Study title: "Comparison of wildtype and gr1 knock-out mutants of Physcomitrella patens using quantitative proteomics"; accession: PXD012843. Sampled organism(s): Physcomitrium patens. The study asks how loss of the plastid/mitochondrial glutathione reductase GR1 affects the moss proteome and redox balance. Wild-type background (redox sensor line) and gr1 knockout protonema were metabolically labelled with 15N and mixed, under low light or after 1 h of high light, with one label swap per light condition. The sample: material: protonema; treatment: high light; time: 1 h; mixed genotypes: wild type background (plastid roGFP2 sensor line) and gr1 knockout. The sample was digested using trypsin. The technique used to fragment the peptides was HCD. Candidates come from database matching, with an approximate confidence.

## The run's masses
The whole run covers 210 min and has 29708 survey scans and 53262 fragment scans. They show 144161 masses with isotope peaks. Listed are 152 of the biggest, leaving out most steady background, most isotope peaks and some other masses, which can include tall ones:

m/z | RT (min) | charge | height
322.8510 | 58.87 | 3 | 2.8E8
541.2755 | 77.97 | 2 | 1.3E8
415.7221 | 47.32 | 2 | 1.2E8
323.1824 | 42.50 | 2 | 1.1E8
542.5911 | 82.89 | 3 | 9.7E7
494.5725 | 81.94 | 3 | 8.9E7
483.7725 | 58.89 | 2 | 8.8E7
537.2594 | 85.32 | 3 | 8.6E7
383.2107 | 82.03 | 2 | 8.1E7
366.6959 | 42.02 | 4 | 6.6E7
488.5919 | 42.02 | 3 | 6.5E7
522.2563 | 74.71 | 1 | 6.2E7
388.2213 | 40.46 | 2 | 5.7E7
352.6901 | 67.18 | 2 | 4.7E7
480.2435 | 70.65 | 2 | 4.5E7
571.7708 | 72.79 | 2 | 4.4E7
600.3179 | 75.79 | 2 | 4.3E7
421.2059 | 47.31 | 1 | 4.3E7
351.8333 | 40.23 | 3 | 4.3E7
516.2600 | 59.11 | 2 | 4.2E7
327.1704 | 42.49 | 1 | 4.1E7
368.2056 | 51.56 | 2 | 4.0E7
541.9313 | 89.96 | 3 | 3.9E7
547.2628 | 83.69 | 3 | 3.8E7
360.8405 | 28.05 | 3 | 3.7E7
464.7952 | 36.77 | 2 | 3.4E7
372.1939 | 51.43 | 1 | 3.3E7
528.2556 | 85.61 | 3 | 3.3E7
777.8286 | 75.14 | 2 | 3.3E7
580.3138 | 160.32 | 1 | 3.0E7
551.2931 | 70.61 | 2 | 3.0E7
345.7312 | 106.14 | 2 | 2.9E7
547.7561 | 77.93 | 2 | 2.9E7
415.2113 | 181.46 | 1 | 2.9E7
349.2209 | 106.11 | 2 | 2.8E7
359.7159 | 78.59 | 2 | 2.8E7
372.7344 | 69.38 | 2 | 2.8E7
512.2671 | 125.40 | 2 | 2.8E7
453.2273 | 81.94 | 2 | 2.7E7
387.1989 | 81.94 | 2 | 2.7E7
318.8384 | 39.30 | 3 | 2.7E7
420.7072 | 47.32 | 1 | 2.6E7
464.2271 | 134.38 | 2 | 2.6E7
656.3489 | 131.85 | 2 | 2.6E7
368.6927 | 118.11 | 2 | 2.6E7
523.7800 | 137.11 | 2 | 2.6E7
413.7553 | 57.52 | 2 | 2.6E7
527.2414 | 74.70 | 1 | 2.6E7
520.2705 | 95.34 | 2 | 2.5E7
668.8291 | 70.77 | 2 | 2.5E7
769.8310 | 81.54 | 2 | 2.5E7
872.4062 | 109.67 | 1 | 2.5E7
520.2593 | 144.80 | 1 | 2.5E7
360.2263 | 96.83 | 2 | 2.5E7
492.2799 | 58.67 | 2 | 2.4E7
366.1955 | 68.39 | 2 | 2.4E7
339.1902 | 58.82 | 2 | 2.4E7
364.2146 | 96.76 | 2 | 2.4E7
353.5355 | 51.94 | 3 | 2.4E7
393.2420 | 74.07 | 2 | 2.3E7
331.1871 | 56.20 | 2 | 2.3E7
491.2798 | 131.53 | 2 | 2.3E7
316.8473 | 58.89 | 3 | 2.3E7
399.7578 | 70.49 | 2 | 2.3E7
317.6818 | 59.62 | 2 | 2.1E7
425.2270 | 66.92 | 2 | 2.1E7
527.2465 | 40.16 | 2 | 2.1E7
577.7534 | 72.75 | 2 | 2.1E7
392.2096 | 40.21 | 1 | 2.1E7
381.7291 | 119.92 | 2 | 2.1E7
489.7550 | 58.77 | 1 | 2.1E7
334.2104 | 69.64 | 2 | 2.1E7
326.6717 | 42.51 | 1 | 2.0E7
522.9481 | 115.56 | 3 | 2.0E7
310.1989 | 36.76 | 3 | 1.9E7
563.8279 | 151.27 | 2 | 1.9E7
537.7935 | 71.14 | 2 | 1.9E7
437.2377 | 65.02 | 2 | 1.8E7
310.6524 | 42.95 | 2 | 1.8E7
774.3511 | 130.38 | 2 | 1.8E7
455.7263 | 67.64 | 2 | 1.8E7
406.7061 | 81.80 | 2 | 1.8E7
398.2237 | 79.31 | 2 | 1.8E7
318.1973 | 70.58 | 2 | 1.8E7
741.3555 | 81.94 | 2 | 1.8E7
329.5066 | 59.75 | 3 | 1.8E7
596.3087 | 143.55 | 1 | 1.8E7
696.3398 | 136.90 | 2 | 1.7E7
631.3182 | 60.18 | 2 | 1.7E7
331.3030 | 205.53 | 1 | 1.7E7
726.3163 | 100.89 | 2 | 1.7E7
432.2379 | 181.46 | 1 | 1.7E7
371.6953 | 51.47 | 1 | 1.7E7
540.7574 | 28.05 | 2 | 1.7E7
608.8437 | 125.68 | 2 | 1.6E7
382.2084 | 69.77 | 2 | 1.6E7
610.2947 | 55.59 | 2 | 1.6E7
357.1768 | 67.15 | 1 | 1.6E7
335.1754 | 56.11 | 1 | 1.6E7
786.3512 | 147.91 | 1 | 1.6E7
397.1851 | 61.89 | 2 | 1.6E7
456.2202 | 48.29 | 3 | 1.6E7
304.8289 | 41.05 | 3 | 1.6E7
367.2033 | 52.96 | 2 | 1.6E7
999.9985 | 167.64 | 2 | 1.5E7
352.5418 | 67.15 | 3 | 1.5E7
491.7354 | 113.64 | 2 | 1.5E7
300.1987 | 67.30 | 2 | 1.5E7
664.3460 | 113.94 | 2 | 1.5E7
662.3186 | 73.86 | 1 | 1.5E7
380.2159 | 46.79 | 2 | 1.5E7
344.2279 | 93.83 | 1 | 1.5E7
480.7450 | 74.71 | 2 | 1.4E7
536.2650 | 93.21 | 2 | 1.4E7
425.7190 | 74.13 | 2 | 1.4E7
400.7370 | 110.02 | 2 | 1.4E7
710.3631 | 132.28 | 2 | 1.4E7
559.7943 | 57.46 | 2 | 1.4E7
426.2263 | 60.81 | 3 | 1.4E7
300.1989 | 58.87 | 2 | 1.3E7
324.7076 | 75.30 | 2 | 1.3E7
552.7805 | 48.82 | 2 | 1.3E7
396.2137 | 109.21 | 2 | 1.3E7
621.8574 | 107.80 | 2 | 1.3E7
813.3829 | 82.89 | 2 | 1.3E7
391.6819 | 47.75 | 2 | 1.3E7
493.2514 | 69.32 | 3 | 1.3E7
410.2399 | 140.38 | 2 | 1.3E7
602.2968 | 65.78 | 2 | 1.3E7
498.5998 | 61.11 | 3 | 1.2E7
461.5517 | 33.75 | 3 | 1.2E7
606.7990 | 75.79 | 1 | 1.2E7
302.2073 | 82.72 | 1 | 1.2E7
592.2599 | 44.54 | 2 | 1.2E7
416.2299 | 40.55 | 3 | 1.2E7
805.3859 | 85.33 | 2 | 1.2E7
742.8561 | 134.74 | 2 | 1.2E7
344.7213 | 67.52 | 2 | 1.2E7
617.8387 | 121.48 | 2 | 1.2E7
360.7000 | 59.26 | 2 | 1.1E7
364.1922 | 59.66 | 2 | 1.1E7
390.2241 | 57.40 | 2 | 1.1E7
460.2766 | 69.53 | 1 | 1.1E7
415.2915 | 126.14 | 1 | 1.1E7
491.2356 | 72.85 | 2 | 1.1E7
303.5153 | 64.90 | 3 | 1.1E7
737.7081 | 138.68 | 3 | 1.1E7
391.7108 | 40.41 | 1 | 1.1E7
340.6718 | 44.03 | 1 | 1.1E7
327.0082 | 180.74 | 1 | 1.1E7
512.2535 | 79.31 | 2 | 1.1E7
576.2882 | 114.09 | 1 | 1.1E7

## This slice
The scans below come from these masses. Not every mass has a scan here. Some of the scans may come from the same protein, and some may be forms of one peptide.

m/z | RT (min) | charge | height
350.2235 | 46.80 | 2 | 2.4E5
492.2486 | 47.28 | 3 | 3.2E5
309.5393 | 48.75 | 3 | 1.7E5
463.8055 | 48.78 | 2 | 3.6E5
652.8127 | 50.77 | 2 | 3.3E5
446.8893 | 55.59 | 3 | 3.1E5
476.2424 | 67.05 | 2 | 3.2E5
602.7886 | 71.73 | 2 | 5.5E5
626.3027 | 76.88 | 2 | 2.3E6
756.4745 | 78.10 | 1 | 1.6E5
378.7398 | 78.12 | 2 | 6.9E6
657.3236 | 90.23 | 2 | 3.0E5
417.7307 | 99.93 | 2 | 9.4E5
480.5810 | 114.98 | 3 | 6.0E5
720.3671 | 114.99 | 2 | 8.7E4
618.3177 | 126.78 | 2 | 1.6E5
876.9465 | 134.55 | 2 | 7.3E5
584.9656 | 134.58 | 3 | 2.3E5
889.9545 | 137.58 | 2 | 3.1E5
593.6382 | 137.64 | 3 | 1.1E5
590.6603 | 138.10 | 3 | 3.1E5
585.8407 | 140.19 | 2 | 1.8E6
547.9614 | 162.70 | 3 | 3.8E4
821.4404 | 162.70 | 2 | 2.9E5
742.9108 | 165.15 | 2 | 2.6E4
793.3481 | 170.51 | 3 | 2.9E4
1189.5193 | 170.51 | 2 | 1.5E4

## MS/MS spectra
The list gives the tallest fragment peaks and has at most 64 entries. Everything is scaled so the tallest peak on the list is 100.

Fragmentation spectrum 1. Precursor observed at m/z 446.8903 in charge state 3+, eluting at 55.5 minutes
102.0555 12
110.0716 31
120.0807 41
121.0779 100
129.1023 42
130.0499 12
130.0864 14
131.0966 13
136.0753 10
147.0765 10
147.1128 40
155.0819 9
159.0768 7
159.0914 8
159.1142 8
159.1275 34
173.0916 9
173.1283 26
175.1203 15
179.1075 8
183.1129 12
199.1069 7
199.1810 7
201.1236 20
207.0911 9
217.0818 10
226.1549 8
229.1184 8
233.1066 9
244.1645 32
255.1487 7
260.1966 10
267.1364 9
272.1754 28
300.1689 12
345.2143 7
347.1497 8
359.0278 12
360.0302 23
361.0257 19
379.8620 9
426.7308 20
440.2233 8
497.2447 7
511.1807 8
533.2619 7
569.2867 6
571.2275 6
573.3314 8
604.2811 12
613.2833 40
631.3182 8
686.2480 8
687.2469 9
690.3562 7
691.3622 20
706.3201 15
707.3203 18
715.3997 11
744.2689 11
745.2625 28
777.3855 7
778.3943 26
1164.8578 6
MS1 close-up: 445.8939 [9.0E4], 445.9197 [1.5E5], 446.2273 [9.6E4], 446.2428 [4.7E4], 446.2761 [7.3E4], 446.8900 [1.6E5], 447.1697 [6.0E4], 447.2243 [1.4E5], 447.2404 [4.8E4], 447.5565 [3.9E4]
Ions assigned: y1 = 147.1128 | y2 = 244.1645 | y3 = 345.2143 | y5 = 573.3314 | y7 = 715.3997 | y8²⁺ = 426.7308 | y11²⁺ = 613.2833 | b2 = 229.1184 | y1-H2O = 129.1023 | y1-NH3 = 130.0864 | y2-H2O = 226.1549 | y11-H2O²⁺ = 604.2811 | a2 = 201.1236 | internal DEEH = 511.1807 | immonium E = 102.0555 | immonium H = 110.0716
Rank 1: LDEEHAAVETPK - 0.99

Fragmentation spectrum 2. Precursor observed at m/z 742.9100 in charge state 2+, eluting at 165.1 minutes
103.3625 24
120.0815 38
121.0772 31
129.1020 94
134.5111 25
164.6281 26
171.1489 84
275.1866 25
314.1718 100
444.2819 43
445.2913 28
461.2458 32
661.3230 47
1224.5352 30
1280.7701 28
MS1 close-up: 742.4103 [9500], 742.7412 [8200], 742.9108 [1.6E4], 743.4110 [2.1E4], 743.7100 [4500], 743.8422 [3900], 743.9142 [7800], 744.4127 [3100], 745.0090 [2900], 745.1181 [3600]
Ions assigned: y3 = 461.2458 | y5 = 661.3230 | b3 = 314.1718 | a2 = 171.1489
Rank 1: VVDLANLVAEKWQ - 0.90

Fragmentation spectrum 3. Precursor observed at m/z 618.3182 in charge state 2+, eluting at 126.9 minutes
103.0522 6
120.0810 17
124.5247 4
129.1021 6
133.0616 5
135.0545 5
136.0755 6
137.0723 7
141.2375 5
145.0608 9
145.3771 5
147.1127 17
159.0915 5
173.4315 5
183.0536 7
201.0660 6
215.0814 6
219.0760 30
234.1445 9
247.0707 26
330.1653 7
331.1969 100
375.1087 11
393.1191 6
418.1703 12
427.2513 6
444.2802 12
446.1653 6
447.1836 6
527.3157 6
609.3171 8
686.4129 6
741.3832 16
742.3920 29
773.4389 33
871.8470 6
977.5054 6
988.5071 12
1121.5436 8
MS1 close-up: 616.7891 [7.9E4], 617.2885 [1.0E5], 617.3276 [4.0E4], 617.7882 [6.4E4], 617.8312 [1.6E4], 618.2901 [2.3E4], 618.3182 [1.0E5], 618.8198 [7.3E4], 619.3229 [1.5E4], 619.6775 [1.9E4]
Ions assigned: y1 = 147.1127 | y2 = 234.1445 | y3 = 331.1969 | y4 = 444.2802 | y6 = 686.4129 | y7 = 773.4389 | b2 = 145.0608 | y1-H2O = 129.1021 | y4-NH3 = 427.2513 | b5-NH3 = 446.1653 | p-H2O²⁺ = 609.3171 | internal SLE = 330.1653 | immonium F = 120.0810
Rank 1: SGNGFSLEIPSK - 0.99

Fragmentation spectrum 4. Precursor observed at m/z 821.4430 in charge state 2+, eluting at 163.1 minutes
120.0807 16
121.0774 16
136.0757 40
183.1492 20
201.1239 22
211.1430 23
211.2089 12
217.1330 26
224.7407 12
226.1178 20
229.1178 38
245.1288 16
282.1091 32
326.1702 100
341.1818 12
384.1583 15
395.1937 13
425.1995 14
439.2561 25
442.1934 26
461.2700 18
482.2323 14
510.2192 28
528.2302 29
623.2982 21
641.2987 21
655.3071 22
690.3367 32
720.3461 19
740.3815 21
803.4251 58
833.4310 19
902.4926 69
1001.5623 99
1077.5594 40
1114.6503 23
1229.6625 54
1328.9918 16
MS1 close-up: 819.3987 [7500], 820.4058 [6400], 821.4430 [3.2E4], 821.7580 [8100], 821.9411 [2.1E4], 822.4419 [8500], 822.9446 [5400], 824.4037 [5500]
Ions assigned: y5 = 461.2700 | y7 = 690.3367 | y8 = 803.4251 | y9 = 902.4926 | y10 = 1001.5623 | y11 = 1114.6503 | y12 = 1229.6625 | b5 = 528.2302 | b7 = 740.3815 | b3-H2O = 282.1091 | b4-H2O = 395.1937 | b5-H2O = 510.2192 | b6-H2O = 623.2982 | internal PL-CO = 183.1492 | internal LD-CO = 201.1239 | internal PL = 211.1430 | internal LD = 229.1178 | internal PLD = 326.1702 | internal PLDI = 439.2561
Rank 1: DSPLDIVVINDTGGVK - 0.90

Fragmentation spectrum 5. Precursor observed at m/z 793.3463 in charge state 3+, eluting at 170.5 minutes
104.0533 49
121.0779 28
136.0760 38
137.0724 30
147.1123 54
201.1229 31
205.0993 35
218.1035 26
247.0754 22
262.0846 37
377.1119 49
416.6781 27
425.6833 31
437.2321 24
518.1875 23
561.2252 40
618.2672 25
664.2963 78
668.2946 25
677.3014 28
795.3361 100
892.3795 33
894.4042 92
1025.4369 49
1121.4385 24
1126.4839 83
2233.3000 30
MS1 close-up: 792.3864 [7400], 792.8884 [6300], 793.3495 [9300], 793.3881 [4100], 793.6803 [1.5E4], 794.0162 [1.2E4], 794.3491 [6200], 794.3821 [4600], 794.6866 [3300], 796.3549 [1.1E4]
Ions assigned: y1 = 147.1123 | y6 = 664.2963 | y7 = 795.3361 | y8 = 894.4042 | y9 = 1025.4369 | y10 = 1126.4839 | b2 = 262.0846 | b3 = 377.1119 | b11-H2O = 1121.4385 | internal TV = 201.1229 | internal DM = 247.0754 | immonium M = 104.0533
Rank 1: C(cam)TDVSSTVDSSLTMVMGDDMVK - 0.90

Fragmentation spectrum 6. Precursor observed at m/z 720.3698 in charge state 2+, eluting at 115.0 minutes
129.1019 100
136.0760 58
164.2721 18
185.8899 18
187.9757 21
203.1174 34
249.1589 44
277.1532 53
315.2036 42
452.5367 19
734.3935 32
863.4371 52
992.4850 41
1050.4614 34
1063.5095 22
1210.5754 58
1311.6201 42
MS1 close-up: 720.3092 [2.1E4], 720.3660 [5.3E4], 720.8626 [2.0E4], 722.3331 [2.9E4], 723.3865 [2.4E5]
Ions assigned: y6 = 734.3935 | y7 = 863.4371 | y8 = 992.4850 | y9 = 1063.5095 | y10 = 1210.5754 | y11 = 1311.6201
Rank 1: KTFAEEVNQAFR - 0.99

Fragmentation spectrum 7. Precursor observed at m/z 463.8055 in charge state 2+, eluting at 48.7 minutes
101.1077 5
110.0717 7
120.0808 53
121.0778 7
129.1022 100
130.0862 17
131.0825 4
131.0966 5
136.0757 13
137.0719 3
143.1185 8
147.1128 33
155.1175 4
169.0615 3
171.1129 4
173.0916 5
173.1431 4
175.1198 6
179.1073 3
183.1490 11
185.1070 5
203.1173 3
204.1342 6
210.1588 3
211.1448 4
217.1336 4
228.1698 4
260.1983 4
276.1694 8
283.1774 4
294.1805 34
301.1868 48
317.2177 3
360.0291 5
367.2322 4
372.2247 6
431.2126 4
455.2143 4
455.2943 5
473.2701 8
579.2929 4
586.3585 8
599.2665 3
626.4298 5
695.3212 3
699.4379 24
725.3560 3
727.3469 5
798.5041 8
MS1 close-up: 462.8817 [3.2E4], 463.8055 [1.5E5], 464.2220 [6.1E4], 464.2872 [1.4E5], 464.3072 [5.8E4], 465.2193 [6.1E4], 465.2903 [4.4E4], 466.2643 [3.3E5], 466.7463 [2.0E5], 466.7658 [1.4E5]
Ions assigned: y1 = 147.1128 | y2 = 204.1342 | y3 = 301.1868 | y4 = 372.2247 | y5 = 473.2701 | y6 = 586.3585 | y7 = 699.4379 | y8 = 798.5041 | b2 = 228.1698 | b6 = 626.4298 | y1-H2O = 129.1022 | y1-NH3 = 130.0862 | y3-H2O = 283.1774 | b2-H2O = 210.1588 | b2-NH3 = 211.1448 | a1 = 101.1077 | p-NH3²⁺ = 455.2943
Rank 1: KVLITAPGK - 0.99

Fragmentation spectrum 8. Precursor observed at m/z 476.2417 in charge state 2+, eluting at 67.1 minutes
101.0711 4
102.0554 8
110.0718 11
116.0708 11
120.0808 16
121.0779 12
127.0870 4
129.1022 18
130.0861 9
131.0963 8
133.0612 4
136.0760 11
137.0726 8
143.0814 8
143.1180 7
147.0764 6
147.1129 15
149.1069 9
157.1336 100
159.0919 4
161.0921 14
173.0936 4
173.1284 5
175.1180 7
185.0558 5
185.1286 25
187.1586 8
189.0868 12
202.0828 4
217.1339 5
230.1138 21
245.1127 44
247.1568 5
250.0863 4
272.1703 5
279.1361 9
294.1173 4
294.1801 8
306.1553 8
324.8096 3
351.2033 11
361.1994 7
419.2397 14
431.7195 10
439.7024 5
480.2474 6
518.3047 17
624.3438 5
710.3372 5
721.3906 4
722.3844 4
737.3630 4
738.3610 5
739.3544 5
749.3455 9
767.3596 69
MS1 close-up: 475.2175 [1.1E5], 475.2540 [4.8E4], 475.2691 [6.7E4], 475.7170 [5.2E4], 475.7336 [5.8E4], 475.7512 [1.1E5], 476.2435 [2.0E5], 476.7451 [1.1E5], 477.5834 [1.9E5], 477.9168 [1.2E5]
Ions assigned: y1 = 147.1129 | y2 = 294.1801 | y3 = 351.2033 | y4 = 480.2474 | y6 = 710.3372 | y7 = 767.3596 | b2 = 185.1286 | y1-H2O = 129.1022 | y1-NH3 = 130.0861 | y7-H2O = 749.3455 | y8-H2O²⁺ = 431.7195 | a2 = 157.1336 | immonium E = 102.0554 | immonium F = 120.0808
Rank 1: ALGTEEGFK - 0.99

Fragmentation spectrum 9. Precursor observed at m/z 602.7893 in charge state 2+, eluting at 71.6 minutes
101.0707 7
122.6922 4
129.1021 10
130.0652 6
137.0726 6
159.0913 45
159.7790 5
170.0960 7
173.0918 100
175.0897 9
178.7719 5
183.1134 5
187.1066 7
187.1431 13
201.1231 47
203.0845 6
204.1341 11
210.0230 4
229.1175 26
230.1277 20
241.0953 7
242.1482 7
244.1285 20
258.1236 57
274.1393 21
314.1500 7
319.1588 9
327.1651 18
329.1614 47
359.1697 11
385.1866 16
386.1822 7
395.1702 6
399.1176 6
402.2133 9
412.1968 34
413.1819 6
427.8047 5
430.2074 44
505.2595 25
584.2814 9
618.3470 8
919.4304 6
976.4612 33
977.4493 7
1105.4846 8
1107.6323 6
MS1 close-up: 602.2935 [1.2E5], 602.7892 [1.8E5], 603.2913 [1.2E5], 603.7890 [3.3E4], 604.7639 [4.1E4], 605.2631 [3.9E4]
Ions assigned: y2 = 204.1341 | y3 = 319.1588 | y5 = 505.2595 | y6 = 618.3470 | y9 = 919.4304 | y10 = 976.4612 | y11 = 1105.4846 | b2 = 229.1175 | y1-H2O = 129.1021 | y2-NH3 = 187.1066 | a2 = 201.1231
Rank 1: VEGN(deam)DAISVDGK - 0.95

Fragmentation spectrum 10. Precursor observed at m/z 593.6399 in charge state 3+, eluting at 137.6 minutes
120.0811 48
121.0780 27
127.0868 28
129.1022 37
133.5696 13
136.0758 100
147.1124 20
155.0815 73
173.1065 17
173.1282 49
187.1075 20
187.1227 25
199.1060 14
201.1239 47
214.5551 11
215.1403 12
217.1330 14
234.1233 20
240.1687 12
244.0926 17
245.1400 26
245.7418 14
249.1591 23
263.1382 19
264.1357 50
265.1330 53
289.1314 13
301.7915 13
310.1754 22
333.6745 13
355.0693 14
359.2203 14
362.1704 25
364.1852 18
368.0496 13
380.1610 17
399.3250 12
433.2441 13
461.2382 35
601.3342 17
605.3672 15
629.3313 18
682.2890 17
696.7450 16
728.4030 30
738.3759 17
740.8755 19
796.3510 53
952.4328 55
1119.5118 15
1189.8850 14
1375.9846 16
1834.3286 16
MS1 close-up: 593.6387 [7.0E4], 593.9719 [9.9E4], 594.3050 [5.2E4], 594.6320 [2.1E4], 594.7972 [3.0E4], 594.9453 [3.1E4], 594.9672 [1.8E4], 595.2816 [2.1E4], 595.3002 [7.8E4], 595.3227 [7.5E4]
Ions assigned: y1 = 147.1124 | y2 = 310.1754 | y6 = 796.3510 | y8 = 952.4328 | b2 = 155.0815 | b6 = 629.3313 | b7 = 728.4030 | y1-H2O = 129.1022 | a2 = 127.0868 | a3 = 240.1687 | a6 = 601.3342 | internal PTY = 362.1704 | internal TYV = 364.1852 | internal PTYV = 461.2382 | immonium Y = 136.0758
Rank 1: GPIPTYVVGVNEQDYK - 0.90

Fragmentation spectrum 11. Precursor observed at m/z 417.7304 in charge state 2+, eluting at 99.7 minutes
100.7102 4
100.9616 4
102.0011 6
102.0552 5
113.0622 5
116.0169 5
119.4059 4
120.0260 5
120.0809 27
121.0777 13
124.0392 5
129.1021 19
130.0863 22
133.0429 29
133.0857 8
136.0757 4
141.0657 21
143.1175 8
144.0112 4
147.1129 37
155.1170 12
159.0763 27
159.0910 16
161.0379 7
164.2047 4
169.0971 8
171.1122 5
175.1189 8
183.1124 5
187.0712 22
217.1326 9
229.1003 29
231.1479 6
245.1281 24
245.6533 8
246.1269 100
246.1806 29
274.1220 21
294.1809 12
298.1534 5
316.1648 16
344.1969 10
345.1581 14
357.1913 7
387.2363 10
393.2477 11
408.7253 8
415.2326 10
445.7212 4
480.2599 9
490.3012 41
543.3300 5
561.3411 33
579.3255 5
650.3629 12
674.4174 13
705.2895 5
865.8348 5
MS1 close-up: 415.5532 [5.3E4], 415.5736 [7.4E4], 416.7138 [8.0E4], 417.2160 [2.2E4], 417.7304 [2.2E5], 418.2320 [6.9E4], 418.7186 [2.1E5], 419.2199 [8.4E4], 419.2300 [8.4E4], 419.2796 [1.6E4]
Ions assigned: y1 = 147.1129 | y2 = 246.1806 | y3 = 393.2477 | y4 = 490.3012 | y4²⁺ = 245.6533 | y5 = 561.3411 | y6 = 674.4174 | b2 = 274.1220 | b3 = 345.1581 | y1-H2O = 129.1021 | y1-NH3 = 130.0863 | a1 = 133.0429 | a2 = 246.1269 | p-H2O²⁺ = 408.7253 | internal AP = 169.0971 | internal PF-CO = 217.1326 | internal PF = 245.1281 | internal APF = 316.1648 | internal PFV = 344.1969 | internal APFV = 415.2326 | immonium F = 120.0809
Rank 1: C(cam)LAPFVK - 0.99

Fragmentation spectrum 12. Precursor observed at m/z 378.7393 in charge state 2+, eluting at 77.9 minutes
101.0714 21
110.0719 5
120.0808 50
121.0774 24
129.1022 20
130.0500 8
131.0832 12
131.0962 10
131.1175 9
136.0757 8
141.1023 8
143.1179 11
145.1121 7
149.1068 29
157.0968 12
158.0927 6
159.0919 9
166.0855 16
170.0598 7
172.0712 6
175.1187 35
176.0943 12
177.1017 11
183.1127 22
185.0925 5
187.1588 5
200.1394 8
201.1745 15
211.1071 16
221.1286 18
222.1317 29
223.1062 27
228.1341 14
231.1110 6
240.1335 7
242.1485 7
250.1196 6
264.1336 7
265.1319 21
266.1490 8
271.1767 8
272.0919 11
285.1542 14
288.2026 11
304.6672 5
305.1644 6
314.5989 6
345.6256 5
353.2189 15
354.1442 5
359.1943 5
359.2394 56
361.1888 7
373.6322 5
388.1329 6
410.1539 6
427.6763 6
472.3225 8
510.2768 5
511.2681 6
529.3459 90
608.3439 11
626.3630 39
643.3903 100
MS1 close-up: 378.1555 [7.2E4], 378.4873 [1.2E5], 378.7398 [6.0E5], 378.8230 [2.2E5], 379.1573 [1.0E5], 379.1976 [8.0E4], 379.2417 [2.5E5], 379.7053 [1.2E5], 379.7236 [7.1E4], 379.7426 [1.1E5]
Ions assigned: y1 = 175.1187 | y2 = 288.2026 | y3 = 359.2394 | y4 = 472.3225 | y5 = 529.3459 | y6 = 643.3903 | b2 = 228.1341 | b3 = 285.1542 | y1-NH3 = 158.0927 | y2-NH3 = 271.1767 | y6-NH3 = 626.3630 | b2-NH3 = 211.1071 | a2 = 200.1394 | internal NG = 172.0712 | internal GIA = 242.1485
Rank 1: INGIALR - 0.98

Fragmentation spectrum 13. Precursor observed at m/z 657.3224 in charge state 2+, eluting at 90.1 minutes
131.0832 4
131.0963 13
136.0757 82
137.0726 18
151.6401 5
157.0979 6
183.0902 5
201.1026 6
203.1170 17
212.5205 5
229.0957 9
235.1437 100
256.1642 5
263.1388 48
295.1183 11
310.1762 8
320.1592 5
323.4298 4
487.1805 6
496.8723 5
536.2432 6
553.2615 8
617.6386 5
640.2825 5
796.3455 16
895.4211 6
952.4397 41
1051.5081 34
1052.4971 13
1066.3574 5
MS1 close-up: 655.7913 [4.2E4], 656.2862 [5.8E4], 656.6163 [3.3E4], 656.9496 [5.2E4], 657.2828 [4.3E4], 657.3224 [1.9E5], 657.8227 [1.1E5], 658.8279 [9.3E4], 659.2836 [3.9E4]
Relative to scan 10, this peptide measures about 465.27 Da lighter. Shared peaks include that scan's y2, y6 and y8. Moved by the same mass: that scan's b7 to 263.1388 (b2 here).
Ions assigned: y2 = 310.1762 | y4 = 553.2615 | y6 = 796.3455 | y7 = 895.4211 | y8 = 952.4397 | y9 = 1051.5081 | b2 = 263.1388 | y4-NH3 = 536.2432 | a2 = 235.1437 | internal VG = 157.0979 | internal VVG = 256.1642 | internal NEQD = 487.1805 | immonium Y = 136.0757
Rank 1: YVVGVNEQDYK - 0.99

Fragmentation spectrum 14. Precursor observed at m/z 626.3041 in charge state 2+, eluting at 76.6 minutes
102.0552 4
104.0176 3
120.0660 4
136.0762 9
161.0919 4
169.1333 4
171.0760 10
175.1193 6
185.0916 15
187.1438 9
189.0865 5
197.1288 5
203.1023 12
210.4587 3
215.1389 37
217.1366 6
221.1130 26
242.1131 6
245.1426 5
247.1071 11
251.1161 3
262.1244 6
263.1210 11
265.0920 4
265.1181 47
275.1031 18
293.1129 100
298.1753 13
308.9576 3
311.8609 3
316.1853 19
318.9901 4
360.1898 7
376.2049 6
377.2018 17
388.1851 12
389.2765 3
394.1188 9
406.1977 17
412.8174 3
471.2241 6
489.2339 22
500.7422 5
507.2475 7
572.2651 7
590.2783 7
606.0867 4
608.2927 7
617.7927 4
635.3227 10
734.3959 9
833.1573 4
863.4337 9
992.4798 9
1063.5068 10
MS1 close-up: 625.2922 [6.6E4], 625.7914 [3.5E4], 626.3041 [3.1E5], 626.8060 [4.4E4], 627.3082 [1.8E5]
Ions assigned: y1 = 175.1193 | y5 = 635.3227 | y6 = 734.3959 | y7 = 863.4337 | y8 = 992.4798 | y9 = 1063.5068 | b2 = 189.0865 | b2-H2O = 171.0760 | b3-H2O = 242.1131 | a2 = 161.0919 | p-NH3²⁺ = 617.7927 | immonium E = 102.0552
Rank 1: TSAEEVNQAFR - 0.90

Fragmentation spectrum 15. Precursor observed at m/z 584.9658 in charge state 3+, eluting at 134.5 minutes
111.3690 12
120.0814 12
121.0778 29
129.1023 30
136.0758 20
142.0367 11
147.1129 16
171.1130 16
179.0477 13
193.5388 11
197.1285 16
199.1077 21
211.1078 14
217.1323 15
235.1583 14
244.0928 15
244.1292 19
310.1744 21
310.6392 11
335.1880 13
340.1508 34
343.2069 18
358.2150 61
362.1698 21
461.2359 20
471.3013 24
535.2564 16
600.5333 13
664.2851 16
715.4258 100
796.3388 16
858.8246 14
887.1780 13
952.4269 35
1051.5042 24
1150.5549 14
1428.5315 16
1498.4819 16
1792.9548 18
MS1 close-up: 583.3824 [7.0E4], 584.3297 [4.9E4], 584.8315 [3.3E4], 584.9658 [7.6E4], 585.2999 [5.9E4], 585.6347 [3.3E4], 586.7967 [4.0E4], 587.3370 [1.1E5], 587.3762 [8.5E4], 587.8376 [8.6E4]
Against scan 13, the neutral mass is about 439.25 Da heavier. Shared peaks include scan 13's y2, y6, y8 and y9.
Ions assigned: y1 = 147.1129 | y2 = 310.1744 | y6 = 796.3388 | y8 = 952.4269 | y9 = 1051.5042 | y10 = 1150.5549 | y1-H2O = 129.1023 | y4-H2O = 535.2564 | y5-H2O = 664.2851 | internal PTY = 362.1698 | internal PTYV = 461.2359 | immonium Y = 136.0758
Rank 1: GAIPTYVVGVNEQDYK - 0.90

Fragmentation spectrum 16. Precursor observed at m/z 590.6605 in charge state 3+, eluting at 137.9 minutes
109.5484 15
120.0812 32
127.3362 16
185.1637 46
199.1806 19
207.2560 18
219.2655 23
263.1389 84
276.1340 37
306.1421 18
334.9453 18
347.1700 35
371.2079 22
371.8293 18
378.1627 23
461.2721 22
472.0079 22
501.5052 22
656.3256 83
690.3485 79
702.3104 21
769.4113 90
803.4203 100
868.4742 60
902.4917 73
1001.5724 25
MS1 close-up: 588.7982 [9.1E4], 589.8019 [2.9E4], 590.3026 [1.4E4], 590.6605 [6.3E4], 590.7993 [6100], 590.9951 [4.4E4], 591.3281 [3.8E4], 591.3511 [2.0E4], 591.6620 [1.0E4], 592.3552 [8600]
Relative to scan 4, this peptide measures about 128.09 Da heavier. Recurring here: that scan's y5, y7, y8, y9 and y10. Moved by the same mass: scan 4's b5 to 656.3256 (b6 here), b7 to 868.4742 (b8 here).
Ions assigned: y5 = 461.2721 | y7 = 690.3485 | y8 = 803.4203 | y9 = 902.4917 | y10 = 1001.5724 | b6 = 656.3256 | b7 = 769.4113 | b8 = 868.4742
Rank 1: KDSPLDIVVINDTGGVK - 0.90

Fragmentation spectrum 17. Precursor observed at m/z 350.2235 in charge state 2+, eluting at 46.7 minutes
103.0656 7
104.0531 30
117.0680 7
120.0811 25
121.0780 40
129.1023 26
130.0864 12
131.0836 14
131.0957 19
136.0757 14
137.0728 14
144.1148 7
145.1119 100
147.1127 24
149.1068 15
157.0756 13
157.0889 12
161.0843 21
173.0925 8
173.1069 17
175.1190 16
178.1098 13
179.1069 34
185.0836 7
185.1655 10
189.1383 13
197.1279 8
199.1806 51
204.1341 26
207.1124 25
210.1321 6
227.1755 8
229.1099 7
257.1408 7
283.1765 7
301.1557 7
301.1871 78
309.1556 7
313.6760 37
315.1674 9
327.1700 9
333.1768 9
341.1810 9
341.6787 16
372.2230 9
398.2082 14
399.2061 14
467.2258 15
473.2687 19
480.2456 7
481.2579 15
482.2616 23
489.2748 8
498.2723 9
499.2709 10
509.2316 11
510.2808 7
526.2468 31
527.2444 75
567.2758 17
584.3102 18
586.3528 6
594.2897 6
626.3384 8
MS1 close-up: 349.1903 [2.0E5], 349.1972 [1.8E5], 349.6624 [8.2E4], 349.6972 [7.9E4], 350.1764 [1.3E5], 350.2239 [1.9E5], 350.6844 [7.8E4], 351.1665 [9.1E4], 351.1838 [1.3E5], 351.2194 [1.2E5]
Relative to scan 7, the neutral mass is about 227.16 Da lighter. The peaks in common include that scan's y1, y2, y3, y4, y5 and y6.
Ions assigned: y1 = 147.1127 | y2 = 204.1341 | y3 = 301.1871 | y4 = 372.2230 | y5 = 473.2687 | y6 = 586.3528 | b2 = 227.1755 | y1-H2O = 129.1023 | y1-NH3 = 130.0864 | y3-H2O = 283.1765 | a2 = 199.1806
Rank 1: LITAPGK - 0.99

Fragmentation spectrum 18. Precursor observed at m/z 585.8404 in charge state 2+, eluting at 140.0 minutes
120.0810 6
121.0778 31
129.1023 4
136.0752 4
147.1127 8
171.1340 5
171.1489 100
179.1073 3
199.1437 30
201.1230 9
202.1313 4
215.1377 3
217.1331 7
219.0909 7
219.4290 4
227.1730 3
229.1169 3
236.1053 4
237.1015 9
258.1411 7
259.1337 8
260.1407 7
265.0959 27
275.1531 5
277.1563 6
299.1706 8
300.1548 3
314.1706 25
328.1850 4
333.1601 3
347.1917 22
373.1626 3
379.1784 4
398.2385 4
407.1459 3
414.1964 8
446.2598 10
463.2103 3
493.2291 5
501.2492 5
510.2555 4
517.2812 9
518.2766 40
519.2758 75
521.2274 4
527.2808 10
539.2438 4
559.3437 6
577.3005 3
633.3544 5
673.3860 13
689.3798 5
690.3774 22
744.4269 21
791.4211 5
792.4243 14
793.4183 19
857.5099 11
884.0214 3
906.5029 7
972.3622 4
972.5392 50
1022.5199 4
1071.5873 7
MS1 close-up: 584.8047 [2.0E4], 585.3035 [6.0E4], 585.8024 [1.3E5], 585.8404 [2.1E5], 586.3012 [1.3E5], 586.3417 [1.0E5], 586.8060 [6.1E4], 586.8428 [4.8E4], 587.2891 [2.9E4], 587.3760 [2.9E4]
Ions assigned: y1 = 147.1127 | y3 = 347.1917 | y4 = 446.2598 | y5 = 559.3437 | y6 = 673.3860 | y7 = 744.4269 | y8 = 857.5099 | y9 = 972.5392 | b2 = 199.1437 | b3 = 314.1706 | y1-H2O = 129.1023 | y2-H2O = 258.1411 | a2 = 171.1489 | internal DL-CO = 201.1230 | internal DL = 229.1169 | internal LAN = 299.1706 | internal DLA = 300.1548 | internal VDL = 328.1850 | internal ANLV = 398.2385 | internal DLAN = 414.1964
Rank 1: VVDLANLVAEK - 0.99

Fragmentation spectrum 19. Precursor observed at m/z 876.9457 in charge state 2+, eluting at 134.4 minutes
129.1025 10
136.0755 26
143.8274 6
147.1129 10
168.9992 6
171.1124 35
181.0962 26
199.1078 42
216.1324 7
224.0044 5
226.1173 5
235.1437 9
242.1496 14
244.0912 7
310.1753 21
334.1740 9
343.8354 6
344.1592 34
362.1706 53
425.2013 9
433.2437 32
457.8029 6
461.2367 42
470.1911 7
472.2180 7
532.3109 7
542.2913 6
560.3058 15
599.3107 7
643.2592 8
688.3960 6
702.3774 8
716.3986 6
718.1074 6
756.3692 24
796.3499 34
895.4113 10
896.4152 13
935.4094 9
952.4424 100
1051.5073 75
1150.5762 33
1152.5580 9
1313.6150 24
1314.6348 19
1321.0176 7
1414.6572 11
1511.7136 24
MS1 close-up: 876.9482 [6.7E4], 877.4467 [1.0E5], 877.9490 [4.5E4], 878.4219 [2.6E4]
The same neutral mass as scan 15, at another charge and at about the same time. Recurring here: that scan's y1, y2, y6, y8, y9 and y10.
Ions assigned: y1 = 147.1129 | y2 = 310.1753 | y3 = 425.2013 | y6 = 796.3499 | y7 = 895.4113 | y8 = 952.4424 | y9 = 1051.5073 | y10 = 1150.5762 | y11 = 1313.6150 | y12 = 1414.6572 | y13 = 1511.7136 | y13²⁺ = 756.3692 | b3 = 242.1496 | b7 = 702.3774 | y1-H2O = 129.1025 | y8-NH3 = 935.4094 | internal PT-CO = 171.1124 | internal PT-H2O = 181.0962 | internal PT = 199.1078 | internal NE = 244.0912 | internal PTY-H2O = 344.1592 | internal PTY = 362.1706 | internal PTYV = 461.2367 | internal PTYVV = 560.3058 | immonium Y = 136.0755
Rank 1: GAIPTYVVGVNEQDYK - 0.99

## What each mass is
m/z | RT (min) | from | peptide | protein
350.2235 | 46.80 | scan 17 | LITAPGK | Glyceraldehyde-3-phosphate dehydrogenase (A0A7I4E4T6)
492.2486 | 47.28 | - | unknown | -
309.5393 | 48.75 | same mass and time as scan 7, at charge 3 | KVLITAPGK | Glyceraldehyde-3-phosphate dehydrogenase (A0A7I4E4T6)
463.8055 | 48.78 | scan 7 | KVLITAPGK | Glyceraldehyde-3-phosphate dehydrogenase (A0A7I4E4T6)
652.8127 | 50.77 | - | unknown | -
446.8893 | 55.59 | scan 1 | LDEEHAAVETPK | Dihydrolipoyl dehydrogenase (A0A2K1K5T3)
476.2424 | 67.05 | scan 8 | ALGTEEGFK | Dihydrolipoyl dehydrogenase (A0A2K1K5T3)
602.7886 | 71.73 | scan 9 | VEGN(deam)DAISVDGK | Glyceraldehyde-3-phosphate dehydrogenase (A0A7I4E4T6)
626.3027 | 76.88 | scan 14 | TSAEEVNQAFR | a variant or close relative of Glyceraldehyde-3-phosphate dehydrogenase (A0A7I4E4T6)
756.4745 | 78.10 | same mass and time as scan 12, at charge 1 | INGIALR | Glyceraldehyde-3-phosphate dehydrogenase (A0A7I4E4T6)
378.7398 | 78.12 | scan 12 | INGIALR | Glyceraldehyde-3-phosphate dehydrogenase (A0A7I4E4T6)
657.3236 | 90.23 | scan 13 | YVVGVNEQDYK | Glyceraldehyde-3-phosphate dehydrogenase (A0A7I4E4T6)
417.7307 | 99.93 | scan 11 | C(cam)LAPFVK | Glyceraldehyde-3-phosphate dehydrogenase (A0A7I4E4T6)
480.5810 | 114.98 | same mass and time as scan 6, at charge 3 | KTFAEEVNQAFR | Glyceraldehyde-3-phosphate dehydrogenase (A0A7I4E4T6)
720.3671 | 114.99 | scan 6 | KTFAEEVNQAFR | Glyceraldehyde-3-phosphate dehydrogenase (A0A7I4E4T6)
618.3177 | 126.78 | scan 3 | SGNGFSLEIPSK | WRKY domain-containing protein (A0A7I4D0Y6)
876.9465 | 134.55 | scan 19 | GAIPTYVVGVNEQDYK | Glyceraldehyde-3-phosphate dehydrogenase (A0A7I4E4T6)
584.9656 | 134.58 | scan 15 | GAIPTYVVGVNEQDYK | Glyceraldehyde-3-phosphate dehydrogenase (A0A7I4E4T6)
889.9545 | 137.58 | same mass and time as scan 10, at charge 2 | GPIPTYVVGVNEQDYK | a variant or close relative of Glyceraldehyde-3-phosphate dehydrogenase (A0A7I4E4T6)
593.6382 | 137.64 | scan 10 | GPIPTYVVGVNEQDYK | a variant or close relative of Glyceraldehyde-3-phosphate dehydrogenase (A0A7I4E4T6)
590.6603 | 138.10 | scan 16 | KDSPLDIVVINDTGGVK | a variant or close relative of Glyceraldehyde-3-phosphate dehydrogenase (A0A7I4E4T6)
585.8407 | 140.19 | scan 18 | VVDLANLVAEK | Glyceraldehyde-3-phosphate dehydrogenase (A0A7I4E4T6)
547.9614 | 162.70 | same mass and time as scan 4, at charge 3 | DSPLDIVVINDTGGVK | a variant or close relative of Glyceraldehyde-3-phosphate dehydrogenase (A0A7I4E4T6)
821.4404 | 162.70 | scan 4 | DSPLDIVVINDTGGVK | a variant or close relative of Glyceraldehyde-3-phosphate dehydrogenase (A0A7I4E4T6)
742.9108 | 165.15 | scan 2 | VVDLANLVAEKWQ | Glyceraldehyde-3-phosphate dehydrogenase (A0A7I4E4T6)
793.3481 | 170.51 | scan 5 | C(cam)TDVSSTVDSSLTMVMGDDMVK | Glyceraldehyde-3-phosphate dehydrogenase (A0A7I4E4T6)
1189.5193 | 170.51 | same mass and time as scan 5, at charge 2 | C(cam)TDVSSTVDSSLTMVMGDDMVK | Glyceraldehyde-3-phosphate dehydrogenase (A0A7I4E4T6)

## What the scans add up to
- Scans 1 and 8: 2 peptides of Dihydrolipoyl dehydrogenase (LOC112285656, A0A2K1K5T3). These scans cover residues 467-475 and 563-574 of its 582 residues.
- Scans 2, 4, 5, 6, 7, 9, 10, 11, 12, 13, 14, 15, 16, 17, 18 and 19: 15 peptides of Glyceraldehyde-3-phosphate dehydrogenase (LOC112284729, A0A7I4E4T6) or of its close relatives.